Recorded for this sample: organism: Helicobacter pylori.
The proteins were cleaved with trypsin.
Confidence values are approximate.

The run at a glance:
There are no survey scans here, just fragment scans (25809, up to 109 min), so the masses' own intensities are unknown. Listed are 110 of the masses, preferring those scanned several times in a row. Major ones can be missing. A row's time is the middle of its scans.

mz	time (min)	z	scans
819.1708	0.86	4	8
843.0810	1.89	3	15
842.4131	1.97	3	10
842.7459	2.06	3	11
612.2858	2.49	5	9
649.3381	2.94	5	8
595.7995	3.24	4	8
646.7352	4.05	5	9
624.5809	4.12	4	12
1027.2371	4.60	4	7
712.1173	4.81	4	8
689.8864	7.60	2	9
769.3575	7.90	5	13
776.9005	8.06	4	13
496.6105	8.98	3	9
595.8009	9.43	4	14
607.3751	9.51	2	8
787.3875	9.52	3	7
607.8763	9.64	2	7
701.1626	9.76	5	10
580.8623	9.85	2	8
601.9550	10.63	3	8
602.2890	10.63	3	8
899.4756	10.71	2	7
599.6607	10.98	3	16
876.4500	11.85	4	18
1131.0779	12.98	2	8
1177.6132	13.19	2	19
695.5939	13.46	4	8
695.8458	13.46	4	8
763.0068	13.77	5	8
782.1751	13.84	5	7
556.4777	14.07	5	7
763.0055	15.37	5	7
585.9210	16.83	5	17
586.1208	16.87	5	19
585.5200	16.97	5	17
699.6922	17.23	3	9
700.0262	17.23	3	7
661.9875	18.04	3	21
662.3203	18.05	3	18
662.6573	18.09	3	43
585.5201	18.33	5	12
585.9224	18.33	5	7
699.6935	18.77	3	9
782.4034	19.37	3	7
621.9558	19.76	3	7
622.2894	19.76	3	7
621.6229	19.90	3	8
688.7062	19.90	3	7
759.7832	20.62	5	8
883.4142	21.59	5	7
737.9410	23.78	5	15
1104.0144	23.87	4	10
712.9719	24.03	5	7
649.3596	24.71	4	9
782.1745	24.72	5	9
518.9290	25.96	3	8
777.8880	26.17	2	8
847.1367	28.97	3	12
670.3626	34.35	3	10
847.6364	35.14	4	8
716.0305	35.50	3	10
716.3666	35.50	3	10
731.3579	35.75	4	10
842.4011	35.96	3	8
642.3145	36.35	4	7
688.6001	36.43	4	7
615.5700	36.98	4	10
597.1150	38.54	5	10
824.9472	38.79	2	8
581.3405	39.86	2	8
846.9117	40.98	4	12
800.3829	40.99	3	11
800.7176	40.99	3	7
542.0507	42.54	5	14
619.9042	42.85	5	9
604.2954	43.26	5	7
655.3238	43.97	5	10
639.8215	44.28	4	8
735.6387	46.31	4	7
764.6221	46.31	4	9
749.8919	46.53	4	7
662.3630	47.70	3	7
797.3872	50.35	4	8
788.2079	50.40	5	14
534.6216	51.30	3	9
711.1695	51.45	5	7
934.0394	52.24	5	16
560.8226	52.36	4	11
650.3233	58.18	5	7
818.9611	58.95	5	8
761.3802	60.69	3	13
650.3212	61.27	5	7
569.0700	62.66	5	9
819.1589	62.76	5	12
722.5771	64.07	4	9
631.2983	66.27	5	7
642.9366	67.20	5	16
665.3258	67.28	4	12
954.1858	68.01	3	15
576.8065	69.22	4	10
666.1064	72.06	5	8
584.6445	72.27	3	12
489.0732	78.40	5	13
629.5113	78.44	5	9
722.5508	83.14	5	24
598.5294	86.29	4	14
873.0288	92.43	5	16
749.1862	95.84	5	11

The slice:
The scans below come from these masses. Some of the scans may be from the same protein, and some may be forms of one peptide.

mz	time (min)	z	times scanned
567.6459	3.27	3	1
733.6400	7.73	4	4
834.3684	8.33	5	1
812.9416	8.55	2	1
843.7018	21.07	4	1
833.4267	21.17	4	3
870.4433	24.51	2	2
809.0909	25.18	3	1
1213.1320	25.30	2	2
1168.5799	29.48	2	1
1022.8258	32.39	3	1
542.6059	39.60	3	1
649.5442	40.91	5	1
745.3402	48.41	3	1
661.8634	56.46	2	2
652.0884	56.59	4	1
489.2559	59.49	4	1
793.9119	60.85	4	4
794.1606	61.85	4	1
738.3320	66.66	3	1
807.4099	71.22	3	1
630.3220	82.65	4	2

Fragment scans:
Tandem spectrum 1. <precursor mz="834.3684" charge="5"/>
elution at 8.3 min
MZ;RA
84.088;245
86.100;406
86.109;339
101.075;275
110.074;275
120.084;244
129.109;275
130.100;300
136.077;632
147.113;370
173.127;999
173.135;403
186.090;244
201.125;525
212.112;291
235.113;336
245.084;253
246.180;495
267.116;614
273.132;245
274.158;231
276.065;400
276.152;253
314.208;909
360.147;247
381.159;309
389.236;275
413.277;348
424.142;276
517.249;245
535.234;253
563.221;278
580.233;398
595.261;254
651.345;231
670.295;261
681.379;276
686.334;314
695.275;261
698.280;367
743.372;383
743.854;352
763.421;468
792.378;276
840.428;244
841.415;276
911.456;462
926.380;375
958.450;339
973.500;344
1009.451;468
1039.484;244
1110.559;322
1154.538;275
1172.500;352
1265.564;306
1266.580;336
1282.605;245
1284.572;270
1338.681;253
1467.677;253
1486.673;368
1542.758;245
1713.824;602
Peak identities: 147.113 y(1) +K, 246.180 y(2) +V, 840.428 y(7), 911.456 y(8) +A, 1154.538 y(10) +DQ, 1282.605 y(11) +Q, 1542.758 y(13) +FI, 201.125 b(2) +SI, 314.208 b(3) +I, 413.277 b(4) +V, 973.500 b(8), 1110.559 b(9) +H, 743.372 b(12)++ +PDY, 1713.824 b(14) +PM, 958.450 b(16)++ +MA, 686.334 y(6)-NH3, 1265.564 y(11)-NH3, 1284.572 y(22)-H2O++, 1467.677 b(12)-H2O, 173.127 a(2), 276.065 int C[+57.0215]D, 120.084 imm. F, 136.077 imm. Y
Potential peptides:
#1 SIIVFFEHHPDYPMMAYSNAC[+57.0215]DFIQDQAHQDVDVK (prob. 90%)

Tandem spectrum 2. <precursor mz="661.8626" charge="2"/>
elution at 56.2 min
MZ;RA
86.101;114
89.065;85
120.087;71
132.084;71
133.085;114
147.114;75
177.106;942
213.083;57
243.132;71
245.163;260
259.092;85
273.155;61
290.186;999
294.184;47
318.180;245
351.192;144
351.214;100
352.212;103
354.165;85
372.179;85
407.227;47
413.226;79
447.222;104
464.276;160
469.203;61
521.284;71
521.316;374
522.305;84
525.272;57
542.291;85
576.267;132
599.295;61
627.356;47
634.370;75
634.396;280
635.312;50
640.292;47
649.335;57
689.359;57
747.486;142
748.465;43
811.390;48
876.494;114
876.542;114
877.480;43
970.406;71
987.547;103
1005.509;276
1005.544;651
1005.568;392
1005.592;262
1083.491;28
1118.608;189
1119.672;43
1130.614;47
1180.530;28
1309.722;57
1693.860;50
Peak identities: 147.114 y(1) +K, 294.184 y(2) +F, 521.316 y(5) +GIG, 634.396 y(6) +L, 747.486 y(7) +L, 876.542 y(8) +E, 1005.568 y(9) +E, 318.180 b(2) +[+57.0215]-FI, 447.222 b(3) +E, 576.267 b(4) +E, 689.359 b(5) +L, 987.547 y(9)-H2O, 177.106 a(1), 290.186 a(2), 372.179 int IEE
Potential peptides:
#1 [+57.0215]-FIEELLGIGFK (prob. 70%)

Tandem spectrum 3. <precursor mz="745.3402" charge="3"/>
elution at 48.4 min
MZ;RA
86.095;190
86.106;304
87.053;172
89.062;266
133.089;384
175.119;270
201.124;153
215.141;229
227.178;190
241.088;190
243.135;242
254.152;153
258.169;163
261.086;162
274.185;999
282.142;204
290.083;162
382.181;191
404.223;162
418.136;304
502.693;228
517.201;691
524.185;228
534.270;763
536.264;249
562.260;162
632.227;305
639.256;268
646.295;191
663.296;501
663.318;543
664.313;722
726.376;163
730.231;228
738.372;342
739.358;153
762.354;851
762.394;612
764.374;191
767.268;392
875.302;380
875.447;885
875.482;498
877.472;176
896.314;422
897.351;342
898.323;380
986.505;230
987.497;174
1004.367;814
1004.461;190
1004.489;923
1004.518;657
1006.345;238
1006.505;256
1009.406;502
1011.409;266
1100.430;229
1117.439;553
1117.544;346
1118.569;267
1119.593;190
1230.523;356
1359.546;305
Peak identities: 175.119 y(1) +R, 274.185 y(2) +V, 534.270 y(4) +ME, 663.318 y(5) +E, 762.394 y(6) +V, 875.482 y(7) +L, 1004.518 y(8) +E, 418.136 b(3) +[+43.0058]-QDM, 517.201 b(4) +V, 632.227 b(5) +D, 1004.367 b(8) +DQE, 1117.439 b(9) +L, 1230.523 b(10) +L, 646.295 y(5)-NH3, 986.505 y(8)-H2O, 987.497 y(8)-NH3, 730.231 b(6)-NH3, 1100.430 b(9)-NH3, 739.358 parent-H2O+++, 86.095 imm. L/I
Potential peptides:
#1 [+43.0058]-QDMVDDQELLELVEMEVR (prob. 85%)

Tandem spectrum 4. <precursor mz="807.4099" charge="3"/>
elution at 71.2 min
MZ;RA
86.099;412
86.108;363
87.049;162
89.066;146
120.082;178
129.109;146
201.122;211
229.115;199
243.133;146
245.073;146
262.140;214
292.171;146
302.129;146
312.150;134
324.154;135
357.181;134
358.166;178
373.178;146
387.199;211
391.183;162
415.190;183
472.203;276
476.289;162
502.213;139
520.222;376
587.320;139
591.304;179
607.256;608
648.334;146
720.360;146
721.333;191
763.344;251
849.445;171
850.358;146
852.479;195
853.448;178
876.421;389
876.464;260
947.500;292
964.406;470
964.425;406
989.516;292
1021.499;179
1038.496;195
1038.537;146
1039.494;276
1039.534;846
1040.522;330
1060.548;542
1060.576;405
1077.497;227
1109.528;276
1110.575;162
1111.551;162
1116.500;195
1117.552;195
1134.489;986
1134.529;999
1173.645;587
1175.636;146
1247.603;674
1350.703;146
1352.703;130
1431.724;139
Peak identities: 262.140 y(2) +DK, 391.183 y(3) +E, 520.222 y(4) +E, 607.256 y(5) +S, 964.406 y(8) +DEL, 1077.497 y(9) +L, 1134.529 y(10) +G, 1247.603 y(11) +L, 1431.724 y(13) +AI, 292.171 b(2) +YK, 648.334 b(5) +DLQ, 989.516 b(8) +DII, 1060.576 b(9) +A, 1173.645 b(10) +I, 587.320 b(10)++, 373.178 y(3)-H2O, 502.213 y(4)-H2O, 1116.500 y(10)-H2O, 357.181 int DLQ, 472.203 int DLQD, 86.099 imm. L/I
Potential peptides:
#1 YKDLQDIIAILGLDELSEEDK (prob. 99%)

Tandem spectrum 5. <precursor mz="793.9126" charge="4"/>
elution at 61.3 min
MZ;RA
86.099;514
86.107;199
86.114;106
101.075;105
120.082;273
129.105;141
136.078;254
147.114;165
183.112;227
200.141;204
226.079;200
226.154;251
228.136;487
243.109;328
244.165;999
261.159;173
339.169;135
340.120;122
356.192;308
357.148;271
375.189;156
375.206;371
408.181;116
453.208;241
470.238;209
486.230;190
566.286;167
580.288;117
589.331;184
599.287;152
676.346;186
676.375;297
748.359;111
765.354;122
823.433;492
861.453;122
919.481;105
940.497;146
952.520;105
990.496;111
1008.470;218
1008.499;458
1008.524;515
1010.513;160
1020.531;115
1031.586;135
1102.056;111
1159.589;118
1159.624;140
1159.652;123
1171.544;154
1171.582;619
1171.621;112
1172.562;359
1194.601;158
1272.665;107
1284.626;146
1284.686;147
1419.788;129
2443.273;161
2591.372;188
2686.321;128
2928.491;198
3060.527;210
Peak identities: 147.114 y(1) +K, 244.165 y(2) +P, 375.206 y(3) +M, 589.331 y(5) +TL, 676.375 y(6) +S, 823.433 y(7) +F, 1008.524 y(9) +GQ, 1171.582 y(10) +Y, 1284.686 y(11) +L, 2443.273 y(21), 1020.531 y(26)+++, 228.136 b(2) +IN, 356.192 b(3) +Q, 470.238 b(4) +N, 226.154 y(2)-H2O, 990.496 y(9)-H2O, 2928.491 y(25)-NH3, 339.169 b(3)-NH3, 453.208 b(4)-NH3, 566.286 b(5)-NH3, 200.141 a(2), 243.109 int NQ, 261.159 int LF, 86.099 imm. L/I, 120.082 imm. F, 136.078 imm. Y
Potential peptides:
#1 INQNLFLQGLRDKYNALYGQFSTLMPK (prob. 99%)

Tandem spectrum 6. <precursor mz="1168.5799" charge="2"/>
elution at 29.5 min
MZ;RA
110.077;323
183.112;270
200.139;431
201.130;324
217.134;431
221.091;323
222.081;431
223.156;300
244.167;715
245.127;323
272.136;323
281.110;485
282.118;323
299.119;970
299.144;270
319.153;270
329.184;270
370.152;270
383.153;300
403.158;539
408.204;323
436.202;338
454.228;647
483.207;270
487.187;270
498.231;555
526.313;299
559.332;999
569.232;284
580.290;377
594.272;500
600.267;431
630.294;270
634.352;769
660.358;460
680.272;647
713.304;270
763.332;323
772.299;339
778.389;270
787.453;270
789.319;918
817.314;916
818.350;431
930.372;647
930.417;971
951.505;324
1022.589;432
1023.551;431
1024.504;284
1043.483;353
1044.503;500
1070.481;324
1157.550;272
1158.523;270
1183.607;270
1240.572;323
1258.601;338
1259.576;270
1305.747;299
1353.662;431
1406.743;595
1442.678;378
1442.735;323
Peak identities: 244.167 y(2) +PK, 559.332 y(5) +PFA, 1406.743 y(13), 403.158 b(4), 680.272 b(6) +NY, 817.314 b(7) +H, 930.417 b(8) +L, 1043.483 b(9) +L, 1157.550 b(10) +N, 1258.601 b(11) +T, 1442.678 b(13) +IA, 1240.572 b(11)-H2O, 1353.662 b(12)-H2O, 329.184 int LNT
Potential peptides:
#1 [-17.0265]-QYGANYHLLNTIAAYTPFAPK (prob. 99%)

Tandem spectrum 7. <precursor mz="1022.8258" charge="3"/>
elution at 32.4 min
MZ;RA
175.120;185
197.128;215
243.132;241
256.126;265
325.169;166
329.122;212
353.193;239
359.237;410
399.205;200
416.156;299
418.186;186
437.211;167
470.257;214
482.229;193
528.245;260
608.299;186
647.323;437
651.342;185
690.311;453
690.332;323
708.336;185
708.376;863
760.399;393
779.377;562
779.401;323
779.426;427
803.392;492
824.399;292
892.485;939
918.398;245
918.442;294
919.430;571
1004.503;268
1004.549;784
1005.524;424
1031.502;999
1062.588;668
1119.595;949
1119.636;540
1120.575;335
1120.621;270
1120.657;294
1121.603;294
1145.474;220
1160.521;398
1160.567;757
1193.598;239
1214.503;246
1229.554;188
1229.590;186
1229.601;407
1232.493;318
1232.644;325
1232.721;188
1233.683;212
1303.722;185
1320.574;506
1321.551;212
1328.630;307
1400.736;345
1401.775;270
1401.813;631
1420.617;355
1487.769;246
Peak identities: 175.120 y(1) +R, 359.237 y(3) +LA, 651.342 y(5) +YE, 708.376 y(6) +G, 779.401 y(7) +A, 892.485 y(8) +L, 1062.588 y(10) +GI, 1119.636 y(11) +G, 1232.721 y(12) +I, 1303.722 y(13) +A, 482.229 b(4), 690.311 b(6) +AH, 803.392 b(7) +L, 918.442 b(8) +D, 1031.502 b(9) +I, 1160.567 b(10) +E, 1320.574 b(11) +C[+57.0215], 197.128 a(2), 256.126 int SPA, 416.156 int C[+57.0215]SPA, 437.211 int AHLD
Potential peptides:
#1 [-17.0265]-QIQEAHLDIEC[+57.0215]VC[+57.0215]SPAIGGILAGYELAR (prob. 99%)

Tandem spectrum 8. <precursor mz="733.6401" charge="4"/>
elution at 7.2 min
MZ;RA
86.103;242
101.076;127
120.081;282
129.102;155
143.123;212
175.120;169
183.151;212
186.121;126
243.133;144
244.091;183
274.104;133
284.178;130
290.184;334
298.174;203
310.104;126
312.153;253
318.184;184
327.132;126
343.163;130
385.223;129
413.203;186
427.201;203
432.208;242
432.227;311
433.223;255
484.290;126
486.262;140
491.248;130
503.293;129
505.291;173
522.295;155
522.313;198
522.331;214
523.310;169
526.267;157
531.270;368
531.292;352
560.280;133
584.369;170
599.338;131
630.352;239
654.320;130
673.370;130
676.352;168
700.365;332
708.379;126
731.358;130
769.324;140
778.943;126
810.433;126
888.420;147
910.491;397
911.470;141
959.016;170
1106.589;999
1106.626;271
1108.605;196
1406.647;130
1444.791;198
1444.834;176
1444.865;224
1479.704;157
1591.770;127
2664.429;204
Peak identities: 175.120 y(1) +R, 522.313 y(4) +PIH, 505.291 y(8)++, 1106.626 y(9) +P, 1444.834 y(12) +PLK, 318.184 b(2) +[+57.0215]-IF, 432.227 b(3) +N, 531.292 b(4) +V, 630.352 b(5) +V, 778.943 y(13)-NH3++, 290.184 a(2), 274.104 int GES, 343.163 int IDN, 120.081 imm. F
Potential peptides:
#1 [+57.0215]-IFNVVGESIDNLEPLKPSLTWPIHR (prob. 40%)

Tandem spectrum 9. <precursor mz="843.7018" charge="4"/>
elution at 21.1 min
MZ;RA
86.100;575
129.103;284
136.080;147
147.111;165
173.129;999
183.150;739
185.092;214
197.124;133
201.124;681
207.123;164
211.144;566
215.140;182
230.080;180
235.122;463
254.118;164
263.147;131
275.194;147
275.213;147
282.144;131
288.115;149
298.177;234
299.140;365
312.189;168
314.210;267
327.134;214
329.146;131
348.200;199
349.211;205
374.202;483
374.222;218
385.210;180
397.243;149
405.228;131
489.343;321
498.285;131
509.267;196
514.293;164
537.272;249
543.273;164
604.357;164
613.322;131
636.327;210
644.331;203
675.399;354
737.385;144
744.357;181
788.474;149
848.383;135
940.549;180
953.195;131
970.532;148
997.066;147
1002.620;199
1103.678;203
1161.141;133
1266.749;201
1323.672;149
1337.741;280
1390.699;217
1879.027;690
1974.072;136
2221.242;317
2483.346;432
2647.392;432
Peak identities: 147.111 y(1) +K, 275.213 y(2) +K, 489.343 y(4) +TL, 604.357 y(5) +D, 675.399 y(6) +A, 788.474 y(7) +I, 1002.620 y(9) +TL, 1103.678 y(10) +T, 1266.749 y(11) +Y, 1337.741 y(12) +A, 1879.027 y(17), 2483.346 y(22), 201.124 b(2) +SL, 314.210 b(3) +I, 129.103 y(1)-H2O, 397.243 b(4)-H2O, 498.285 b(5)-H2O, 173.129 a(2), 329.146 int VND, 405.228 int PHIG, 537.272 int PIYY, 613.322 int PHIGHA
Potential peptides:
#1 SLITTPIYYVNDIPHIGHAYTTLIADTLKK (prob. 90%)

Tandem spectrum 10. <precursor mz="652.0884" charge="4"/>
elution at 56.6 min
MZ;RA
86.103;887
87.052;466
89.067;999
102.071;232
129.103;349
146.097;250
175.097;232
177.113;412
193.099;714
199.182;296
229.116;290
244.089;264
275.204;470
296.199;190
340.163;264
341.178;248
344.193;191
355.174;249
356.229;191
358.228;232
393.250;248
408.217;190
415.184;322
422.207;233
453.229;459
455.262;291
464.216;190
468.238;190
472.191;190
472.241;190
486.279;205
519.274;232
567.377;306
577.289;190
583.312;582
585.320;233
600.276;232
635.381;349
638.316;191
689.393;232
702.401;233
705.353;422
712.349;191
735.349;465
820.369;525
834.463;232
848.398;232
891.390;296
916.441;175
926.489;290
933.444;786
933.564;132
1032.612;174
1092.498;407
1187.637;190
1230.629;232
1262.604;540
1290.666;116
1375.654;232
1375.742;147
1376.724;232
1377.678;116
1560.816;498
Peak identities: 275.204 y(2) +KK, 519.274 y(4) +ED, 735.349 y(6) +SE, 1092.498 y(9) +DEL, 1262.604 y(11) +GL, 175.097 b(2)++ +[+57.0215]-YK, 464.216 b(3) +D, 577.289 b(4) +L, 705.353 b(5) +Q, 820.369 b(6) +D, 129.103 y(1)-H2O, 916.441 b(7)-NH3, 193.099 a(1)
Potential peptides:
#1 [+57.0215]-YKDLQDIIAILGLDELSEEDKK (prob. 35%)

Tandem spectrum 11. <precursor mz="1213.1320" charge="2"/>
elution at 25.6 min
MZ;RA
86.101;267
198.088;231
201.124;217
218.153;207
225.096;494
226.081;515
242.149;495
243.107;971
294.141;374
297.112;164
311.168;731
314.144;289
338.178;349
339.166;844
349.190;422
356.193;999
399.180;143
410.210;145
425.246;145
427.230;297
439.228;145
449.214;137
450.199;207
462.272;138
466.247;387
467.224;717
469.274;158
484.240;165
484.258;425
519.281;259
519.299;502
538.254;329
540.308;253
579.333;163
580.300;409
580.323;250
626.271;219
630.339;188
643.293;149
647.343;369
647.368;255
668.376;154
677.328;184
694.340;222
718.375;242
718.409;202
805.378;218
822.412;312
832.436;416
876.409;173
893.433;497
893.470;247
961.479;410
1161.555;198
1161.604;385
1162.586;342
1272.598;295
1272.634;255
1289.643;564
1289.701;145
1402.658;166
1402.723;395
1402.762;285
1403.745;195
Peak identities: 218.153 y(2) +AK, 349.190 y(3) +M, 462.272 y(4) +L, 519.299 y(5) +G, 647.343 y(6) +Q, 832.436 y(8) +NA, 961.479 y(9) +E, 1161.604 y(11) +SL, 1289.643 y(12) +Q, 1402.723 y(13) +I, 243.107 b(2) +QN, 356.193 b(3) +I, 484.258 b(4) +Q, 201.124 y(2)-NH3, 630.339 y(6)-NH3, 1272.634 y(12)-NH3, 225.096 b(2)-H2O, 226.081 b(2)-NH3, 338.178 b(3)-H2O, 339.166 b(3)-NH3, 466.247 b(4)-H2O, 467.224 b(4)-NH3, 579.333 b(5)-H2O, 580.300 b(5)-NH3, 694.340 b(6)-NH3, 822.412 b(7)-NH3, 893.433 b(8)-NH3, 242.149 int IQ, 314.144 int NQA, 427.230 int LNQA, 469.274 int NIQL
Potential peptides:
#1 QNIQLNQALIQSLENAQGLMAK (prob. 99%)

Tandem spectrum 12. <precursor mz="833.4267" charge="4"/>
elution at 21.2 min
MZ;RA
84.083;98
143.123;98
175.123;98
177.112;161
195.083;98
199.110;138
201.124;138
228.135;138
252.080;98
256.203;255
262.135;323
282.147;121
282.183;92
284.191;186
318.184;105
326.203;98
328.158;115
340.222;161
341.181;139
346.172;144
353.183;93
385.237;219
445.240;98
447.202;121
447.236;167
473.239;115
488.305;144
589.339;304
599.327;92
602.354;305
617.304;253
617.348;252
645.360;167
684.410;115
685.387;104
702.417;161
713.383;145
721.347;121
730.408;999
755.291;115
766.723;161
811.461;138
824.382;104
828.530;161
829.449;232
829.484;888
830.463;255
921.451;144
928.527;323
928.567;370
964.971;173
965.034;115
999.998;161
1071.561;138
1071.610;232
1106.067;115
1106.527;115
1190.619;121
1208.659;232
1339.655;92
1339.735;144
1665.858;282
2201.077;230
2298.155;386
Peak identities: nothing assigned
Potential peptides: unknown

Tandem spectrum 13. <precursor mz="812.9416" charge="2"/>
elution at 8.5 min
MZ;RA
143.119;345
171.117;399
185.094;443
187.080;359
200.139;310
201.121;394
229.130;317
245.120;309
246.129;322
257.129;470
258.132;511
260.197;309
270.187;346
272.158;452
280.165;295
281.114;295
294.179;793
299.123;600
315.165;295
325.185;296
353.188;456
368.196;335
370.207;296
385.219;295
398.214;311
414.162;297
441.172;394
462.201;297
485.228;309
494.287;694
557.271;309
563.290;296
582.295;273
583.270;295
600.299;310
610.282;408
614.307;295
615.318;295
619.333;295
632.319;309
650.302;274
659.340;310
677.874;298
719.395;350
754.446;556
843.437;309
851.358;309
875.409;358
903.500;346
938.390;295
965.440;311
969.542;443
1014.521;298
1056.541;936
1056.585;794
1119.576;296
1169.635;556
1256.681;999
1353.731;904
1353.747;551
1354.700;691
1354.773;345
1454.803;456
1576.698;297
Peak identities: 294.179 y(2) +FK, 754.446 y(6), 969.542 y(8) +NT, 1056.585 y(9) +S, 1169.635 y(10) +L, 1256.681 y(11) +S, 1353.747 y(12) +P, 1454.803 y(13) +T, 272.158 b(3) +VAT, 719.395 y(13)-NH3++, 143.119 a(2), 315.165 int LSN, 600.299 int PSLSNT
Potential peptides:
#1 VATPSLSNTFISLFK (prob. 99%)

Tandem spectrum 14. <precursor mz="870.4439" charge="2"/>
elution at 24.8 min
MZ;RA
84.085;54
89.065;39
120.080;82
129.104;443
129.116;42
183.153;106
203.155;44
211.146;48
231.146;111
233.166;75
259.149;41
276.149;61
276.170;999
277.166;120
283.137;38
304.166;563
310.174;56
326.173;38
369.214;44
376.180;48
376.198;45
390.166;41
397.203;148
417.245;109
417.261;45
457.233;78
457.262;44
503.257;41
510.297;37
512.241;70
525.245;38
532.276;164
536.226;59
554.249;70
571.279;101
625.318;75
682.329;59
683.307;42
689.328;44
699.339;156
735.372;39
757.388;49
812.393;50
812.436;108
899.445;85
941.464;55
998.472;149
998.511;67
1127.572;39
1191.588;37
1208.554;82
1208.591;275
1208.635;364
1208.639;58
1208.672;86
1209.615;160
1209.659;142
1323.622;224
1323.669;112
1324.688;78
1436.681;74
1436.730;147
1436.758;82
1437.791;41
Peak identities: 310.174 y(2) +YK, 571.279 y(4) +NF, 699.339 y(5) +Q, 812.436 y(6) +I, 941.464 y(7) +E, 998.511 y(8) +G, 1208.635 y(10) +PL, 1323.669 y(11) +D, 1436.730 y(12) +L, 304.166 b(2) +[+57.0215]-VF, 417.245 b(3) +L, 532.276 b(4) +D, 682.329 y(5)-NH3, 1191.588 y(10)-NH3, 129.104 a(1), 276.170 a(2), 397.203 int PLGE, 503.257 int IQNF, 120.080 imm. F
Potential peptides:
#1 [+57.0215]-VFLDPLGEIQNFYK (prob. 70%)

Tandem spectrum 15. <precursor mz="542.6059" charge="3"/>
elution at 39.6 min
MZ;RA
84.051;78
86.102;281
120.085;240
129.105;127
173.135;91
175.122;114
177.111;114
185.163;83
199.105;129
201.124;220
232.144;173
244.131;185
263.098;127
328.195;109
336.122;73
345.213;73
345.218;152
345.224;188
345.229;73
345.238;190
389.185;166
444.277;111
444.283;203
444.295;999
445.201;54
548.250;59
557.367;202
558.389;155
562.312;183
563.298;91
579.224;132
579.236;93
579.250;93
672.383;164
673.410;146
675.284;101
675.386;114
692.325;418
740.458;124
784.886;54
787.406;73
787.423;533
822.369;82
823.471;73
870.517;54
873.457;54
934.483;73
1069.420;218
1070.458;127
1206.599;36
Peak identities: nothing assigned
Potential peptides: unassigned

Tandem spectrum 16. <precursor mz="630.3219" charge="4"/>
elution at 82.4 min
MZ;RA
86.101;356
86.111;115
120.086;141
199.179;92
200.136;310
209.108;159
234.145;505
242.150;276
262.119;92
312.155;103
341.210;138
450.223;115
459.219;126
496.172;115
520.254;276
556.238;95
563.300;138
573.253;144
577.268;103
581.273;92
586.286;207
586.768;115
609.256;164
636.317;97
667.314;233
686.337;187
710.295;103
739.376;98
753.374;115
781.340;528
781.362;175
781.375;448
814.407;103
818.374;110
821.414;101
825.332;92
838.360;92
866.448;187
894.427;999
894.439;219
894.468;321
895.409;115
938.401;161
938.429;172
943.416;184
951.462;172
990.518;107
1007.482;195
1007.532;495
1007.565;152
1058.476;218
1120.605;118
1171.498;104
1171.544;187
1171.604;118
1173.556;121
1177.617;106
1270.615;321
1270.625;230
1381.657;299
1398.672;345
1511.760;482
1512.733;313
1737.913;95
Peak identities: 234.145 y(2) +SK, 450.223 y(4) +TD, 563.300 y(5) +L, 814.407 y(7) +GH[+57.0215], 1058.476 y(9) +DE, 1171.544 y(10) +L, 586.286 y(10)++, 1270.625 y(11) +V, 1398.672 y(12) +Q, 1511.760 y(13) +L, 1737.913 y(15) +LL, 520.254 b(5), 667.314 b(6) +F, 781.362 b(7) +N, 894.439 b(8) +L, 1007.532 b(9) +L, 1120.605 b(10) +L, 739.376 y(6)-H2O, 577.268 y(10)-H2O++, 1381.657 y(12)-NH3, 990.518 b(9)-NH3, 866.448 a(8), 312.155 int PDV
Potential peptides:
#1 AHPDVFNLLLQVLDEGH[+57.0215]LTDSK (prob. 70%)

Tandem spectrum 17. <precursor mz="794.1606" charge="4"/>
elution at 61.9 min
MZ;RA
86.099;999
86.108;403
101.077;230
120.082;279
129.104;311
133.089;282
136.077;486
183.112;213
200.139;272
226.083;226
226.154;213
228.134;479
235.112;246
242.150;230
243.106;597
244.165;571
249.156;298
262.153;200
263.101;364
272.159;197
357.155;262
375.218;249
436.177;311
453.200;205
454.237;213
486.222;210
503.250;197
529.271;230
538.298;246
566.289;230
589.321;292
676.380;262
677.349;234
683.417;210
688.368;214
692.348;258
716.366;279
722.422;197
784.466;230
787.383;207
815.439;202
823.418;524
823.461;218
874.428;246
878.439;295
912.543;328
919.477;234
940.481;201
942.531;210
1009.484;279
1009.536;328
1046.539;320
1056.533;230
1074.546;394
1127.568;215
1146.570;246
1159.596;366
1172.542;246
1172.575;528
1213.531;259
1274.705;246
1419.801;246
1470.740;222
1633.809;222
Relative to scan 5, this peptide measures about 0.99 Da heavier. The peaks in common include that scan's b(2), y(2) and y(6). Shifted by that mass: that scan's y(10) to 1172.575.
Peak identities: 244.165 y(2) +PK, 676.380 y(6), 1009.484 y(9) +GQ[+0.9840]F, 1172.575 y(10) +Y, 1470.740 y(13) +NAL, 1633.809 y(14) +Y, 815.439 y(21)+++, 228.134 b(2) +IN, 129.104 y(1)-H2O, 566.289 b(5)-NH3, 1074.546 b(18)-NH3++, 200.139 a(2), 357.155 int NQN, 86.099 imm. L/I, 120.082 imm. F, 136.077 imm. Y
Potential peptides:
#1 INQNLFLQGLRDKYNALYGQ[+0.9840]FSTLMPK (prob. 70%)

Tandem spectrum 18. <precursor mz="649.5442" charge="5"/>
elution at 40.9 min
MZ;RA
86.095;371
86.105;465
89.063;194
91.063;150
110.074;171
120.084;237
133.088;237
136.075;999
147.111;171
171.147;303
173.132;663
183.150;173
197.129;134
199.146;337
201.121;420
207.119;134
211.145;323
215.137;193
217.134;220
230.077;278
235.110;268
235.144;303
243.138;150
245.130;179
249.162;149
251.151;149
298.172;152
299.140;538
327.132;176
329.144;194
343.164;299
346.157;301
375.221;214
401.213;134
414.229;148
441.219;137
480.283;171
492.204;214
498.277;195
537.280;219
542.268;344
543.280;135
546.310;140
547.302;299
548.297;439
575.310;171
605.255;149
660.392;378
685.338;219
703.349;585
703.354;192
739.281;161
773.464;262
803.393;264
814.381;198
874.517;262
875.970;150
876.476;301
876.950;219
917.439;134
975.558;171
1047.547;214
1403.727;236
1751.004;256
Compared with scan 9, the neutral mass is about 128.09 Da lighter. Shared peaks include that scan's b(2) and y(1). Moved by the same mass: scan 9's y(6) to 547.302 (y(5) here), y(7) to 660.392 (y(6) here), y(9) to 874.517 (y(8) here).
Peak identities: 147.111 y(1) +K, 547.302 y(5), 660.392 y(6) +I, 773.464 y(7) +L, 874.517 y(8) +T, 975.558 y(9) +T, 1403.727 y(13), 875.970 y(16)++ +PHI, 201.121 b(2) +SL, 498.277 b(5)-H2O, 329.144 int VND, 492.204 int YVND, 86.095 imm. L/I, 136.075 imm. Y, 876.476 y(16)++ isotope
Potential peptides:
#1 SLITTPIYYVNDIPHIGHAYTTLIADTLK (prob. 90%)

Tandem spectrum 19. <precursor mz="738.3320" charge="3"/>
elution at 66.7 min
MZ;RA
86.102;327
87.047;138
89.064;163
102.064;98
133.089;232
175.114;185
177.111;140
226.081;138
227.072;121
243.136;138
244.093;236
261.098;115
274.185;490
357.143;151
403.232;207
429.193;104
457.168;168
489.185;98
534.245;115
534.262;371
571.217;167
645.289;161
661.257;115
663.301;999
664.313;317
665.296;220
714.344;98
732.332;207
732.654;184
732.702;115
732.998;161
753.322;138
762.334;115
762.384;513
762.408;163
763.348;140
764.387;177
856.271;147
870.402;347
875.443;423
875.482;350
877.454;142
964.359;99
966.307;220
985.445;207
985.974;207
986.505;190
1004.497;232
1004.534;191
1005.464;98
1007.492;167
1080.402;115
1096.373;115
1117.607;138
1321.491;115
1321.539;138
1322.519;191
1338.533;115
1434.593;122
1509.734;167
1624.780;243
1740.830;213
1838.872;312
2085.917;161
Relative to scan 3, this peptide measures about 21.02 Da lighter. Shared peaks include that scan's y(1), y(2), y(4), y(6), y(7) and y(8).
Peak identities: 175.114 y(1) +R, 274.185 y(2) +V, 403.232 y(3) +E, 534.262 y(4) +M, 663.301 y(5) +E, 762.384 y(6) +V, 875.482 y(7) +L, 1004.497 y(8) +E, 1117.607 y(9) +L, 1509.734 y(12) +QE[+21.9819]L, 1624.780 y(13) +D, 870.402 y(14)++ +D, 1838.872 y(15) +V, 985.445 y(16)++ +M, 244.093 b(2) +QD, 1338.533 b(11), 645.289 y(5)-H2O, 986.505 y(8)-H2O, 226.081 b(2)-H2O, 457.168 b(4)-NH3, 571.217 b(5)-H2O, 966.307 b(8)-NH3, 1321.539 b(11)-NH3, 1434.593 b(12)-NH3, 732.332 parent-H2O+++, 732.654 parent-NH3+++
Potential peptides:
#1 QDMVDDQELLELVEMEVR plus a sodium ion in place of a proton (+21.982 Da), site not determined (prob. 90%)

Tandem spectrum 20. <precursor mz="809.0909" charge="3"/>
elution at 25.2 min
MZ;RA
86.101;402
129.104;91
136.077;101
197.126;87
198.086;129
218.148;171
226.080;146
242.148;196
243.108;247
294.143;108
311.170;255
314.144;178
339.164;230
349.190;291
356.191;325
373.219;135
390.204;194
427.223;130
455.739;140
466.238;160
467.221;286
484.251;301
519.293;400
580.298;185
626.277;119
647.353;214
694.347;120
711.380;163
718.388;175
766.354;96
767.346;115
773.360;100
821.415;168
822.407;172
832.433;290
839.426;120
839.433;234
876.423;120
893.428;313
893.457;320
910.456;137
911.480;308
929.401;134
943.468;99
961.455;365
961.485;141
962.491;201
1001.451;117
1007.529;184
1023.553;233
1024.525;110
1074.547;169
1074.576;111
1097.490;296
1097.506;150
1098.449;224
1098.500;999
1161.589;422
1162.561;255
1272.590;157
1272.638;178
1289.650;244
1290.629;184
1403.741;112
Same neutral mass as scan 11, in a different charge state and at about the same time. Recurring here: that scan's y(2), y(3), y(5), y(6), y(8), y(9), y(11) and y(12).
Peak identities: 218.148 y(2) +AK, 349.190 y(3) +M, 519.293 y(5) +GL, 647.353 y(6) +Q, 718.388 y(7) +A, 832.433 y(8) +N, 961.485 y(9) +E, 1074.547 y(10) +L, 1161.589 y(11) +S, 1289.650 y(12) +Q, 243.108 b(2) +QN, 356.191 b(3) +I, 484.251 b(4) +Q, 711.380 b(6) +LN, 839.433 b(7) +Q, 1023.553 b(9) +AL, 943.468 y(9)-H2O, 226.080 b(2)-NH3, 339.164 b(3)-NH3, 466.238 b(4)-H2O, 467.221 b(4)-NH3, 694.347 b(6)-NH3, 821.415 b(7)-H2O, 822.407 b(7)-NH3, 242.148 int IQ, 314.144 int NQA
Potential peptides:
#1 QNIQLNQALIQSLENAQGLMAK (prob. 99%)

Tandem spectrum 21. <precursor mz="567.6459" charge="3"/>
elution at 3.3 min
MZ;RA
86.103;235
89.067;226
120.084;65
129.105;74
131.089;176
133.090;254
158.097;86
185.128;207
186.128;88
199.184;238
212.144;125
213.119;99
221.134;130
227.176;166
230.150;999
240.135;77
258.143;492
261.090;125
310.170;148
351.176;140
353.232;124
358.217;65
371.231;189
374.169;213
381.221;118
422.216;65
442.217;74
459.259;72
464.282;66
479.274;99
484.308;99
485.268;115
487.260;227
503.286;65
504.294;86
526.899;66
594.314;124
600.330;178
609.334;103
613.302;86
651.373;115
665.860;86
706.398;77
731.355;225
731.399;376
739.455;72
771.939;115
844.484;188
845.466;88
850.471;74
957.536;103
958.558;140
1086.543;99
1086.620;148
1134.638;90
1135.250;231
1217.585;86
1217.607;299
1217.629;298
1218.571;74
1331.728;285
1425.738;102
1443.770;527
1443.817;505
Peak identities: 310.170 y(2) +YK, 594.314 y(5) +NVA, 844.484 y(7) +IH, 957.536 y(8) +L, 479.274 y(8)++, 1217.629 y(10) +ME, 665.860 y(11)++ +I, 1443.817 y(12) +I, 771.939 y(13)++ +V, 258.143 b(2) +[+57.0215]-TV, 371.231 b(3) +I, 484.308 b(4) +I, 240.135 b(2)-H2O, 230.150 a(2), 351.176 int HNV, 374.169 int IME, 422.216 int HNVA
Potential peptides:
#1 [+57.0215]-TVIIMELIHNVAYK (prob. 85%)

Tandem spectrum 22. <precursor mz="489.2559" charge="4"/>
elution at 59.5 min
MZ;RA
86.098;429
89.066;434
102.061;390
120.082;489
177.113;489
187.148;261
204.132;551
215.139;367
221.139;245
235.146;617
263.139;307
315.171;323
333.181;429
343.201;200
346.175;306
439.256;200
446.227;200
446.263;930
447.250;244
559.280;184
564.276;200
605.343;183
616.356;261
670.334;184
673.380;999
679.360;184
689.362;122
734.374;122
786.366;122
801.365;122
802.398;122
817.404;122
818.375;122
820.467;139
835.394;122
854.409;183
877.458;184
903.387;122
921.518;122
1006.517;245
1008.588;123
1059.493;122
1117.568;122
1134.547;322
Peak identities: 204.132 y(2) +GK, 333.181 y(3) +E, 446.263 y(4) +L, 616.356 y(6) +GI, 673.380 y(7) +G, 820.467 y(8) +F, 1006.517 y(10) +EG, 263.139 b(2) +YV, 734.374 b(6), 1134.547 b(10), 315.171 y(3)-H2O, 346.175 b(3)-H2O, 817.404 b(7)-H2O, 235.146 a(2), 215.139 int TL, 86.098 imm. L/I, 120.082 imm. F
Potential peptides:
#1 YVTLQETLEGFGGILEGK (prob. 99%)

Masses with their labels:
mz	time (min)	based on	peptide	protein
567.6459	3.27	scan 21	[+57.0215]-TVIIMELIHNVAYK	atpD
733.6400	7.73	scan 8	[+57.0215]-IFNVVGESIDNLEPLKPSLTWPIHR (only a guess)	atpD, if the peptide is right
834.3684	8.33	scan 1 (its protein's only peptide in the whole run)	SIIVFFEHHPDYPMMAYSNAC[+57.0215]DFIQDQAHQDVDVK	ftsZ (rests on one peptide)
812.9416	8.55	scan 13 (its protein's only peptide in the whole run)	VATPSLSNTFISLFK	Amino acid ABC transporter permease (A0AAW8XF69) (rests on one peptide)
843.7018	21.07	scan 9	SLITTPIYYVNDIPHIGHAYTTLIADTLKK	metG
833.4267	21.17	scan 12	not assigned	-
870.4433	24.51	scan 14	[+57.0215]-VFLDPLGEIQNFYK (uncertain)	adk, if the peptide is right
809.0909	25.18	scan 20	QNIQLNQALIQSLENAQGLMAK	clpB
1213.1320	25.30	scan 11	QNIQLNQALIQSLENAQGLMAK	clpB
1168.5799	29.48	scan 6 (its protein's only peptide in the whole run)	[-17.0265]-QYGANYHLLNTIAAYTPFAPK	nlaIIIM (rests on one peptide)
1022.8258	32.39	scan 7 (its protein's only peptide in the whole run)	[-17.0265]-QIQEAHLDIEC[+57.0215]VC[+57.0215]SPAIGGILAGYELAR	pyrE (rests on one peptide)
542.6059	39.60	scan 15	not assigned	-
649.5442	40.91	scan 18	SLITTPIYYVNDIPHIGHAYTTLIADTLK	metG
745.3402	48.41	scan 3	[+43.0058]-QDMVDDQELLELVEMEVR	tuf
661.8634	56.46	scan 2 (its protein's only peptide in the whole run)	[+57.0215]-FIEELLGIGFK (uncertain)	cysS, if the peptide is right (rests on one peptide)
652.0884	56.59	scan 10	[+57.0215]-YKDLQDIIAILGLDELSEEDKK (only a guess)	atpD, if the peptide is right
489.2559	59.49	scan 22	YVTLQETLEGFGGILEGK	atpD
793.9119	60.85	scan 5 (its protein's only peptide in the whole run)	INQNLFLQGLRDKYNALYGQFSTLMPK	Uncharacterized protein (A0A0B2EVQ1) (rests on one peptide)
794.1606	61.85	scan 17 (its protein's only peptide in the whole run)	INQNLFLQGLRDKYNALYGQ[+0.9840]FSTLMPK (uncertain)	Uncharacterized protein (A0A0B2EVQ1), if the peptide is right (rests on one peptide)
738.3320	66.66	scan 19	QDMVDDQELLELVEMEVR + a sodium ion in place of a proton (+21.982 Da) (site open)	tuf
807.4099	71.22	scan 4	YKDLQDIIAILGLDELSEEDK	atpD
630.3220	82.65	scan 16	AHPDVFNLLLQVLDEGH[+57.0215]LTDSK (uncertain)	clpB, if the peptide is right

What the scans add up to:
- Scans 4, 21 and 22: 3 peptides of ATP synthase subunit beta (atpD, P55988). These scans cover residues 162-175, 374-394 and 424-441 of its 469 residues. Scans 8 and 10 may belong here too.
- Scans 9 and 18: 2 peptides of Methionine--tRNA ligase (metG, P56127). These scans cover residues 4-33 of its 650 residues.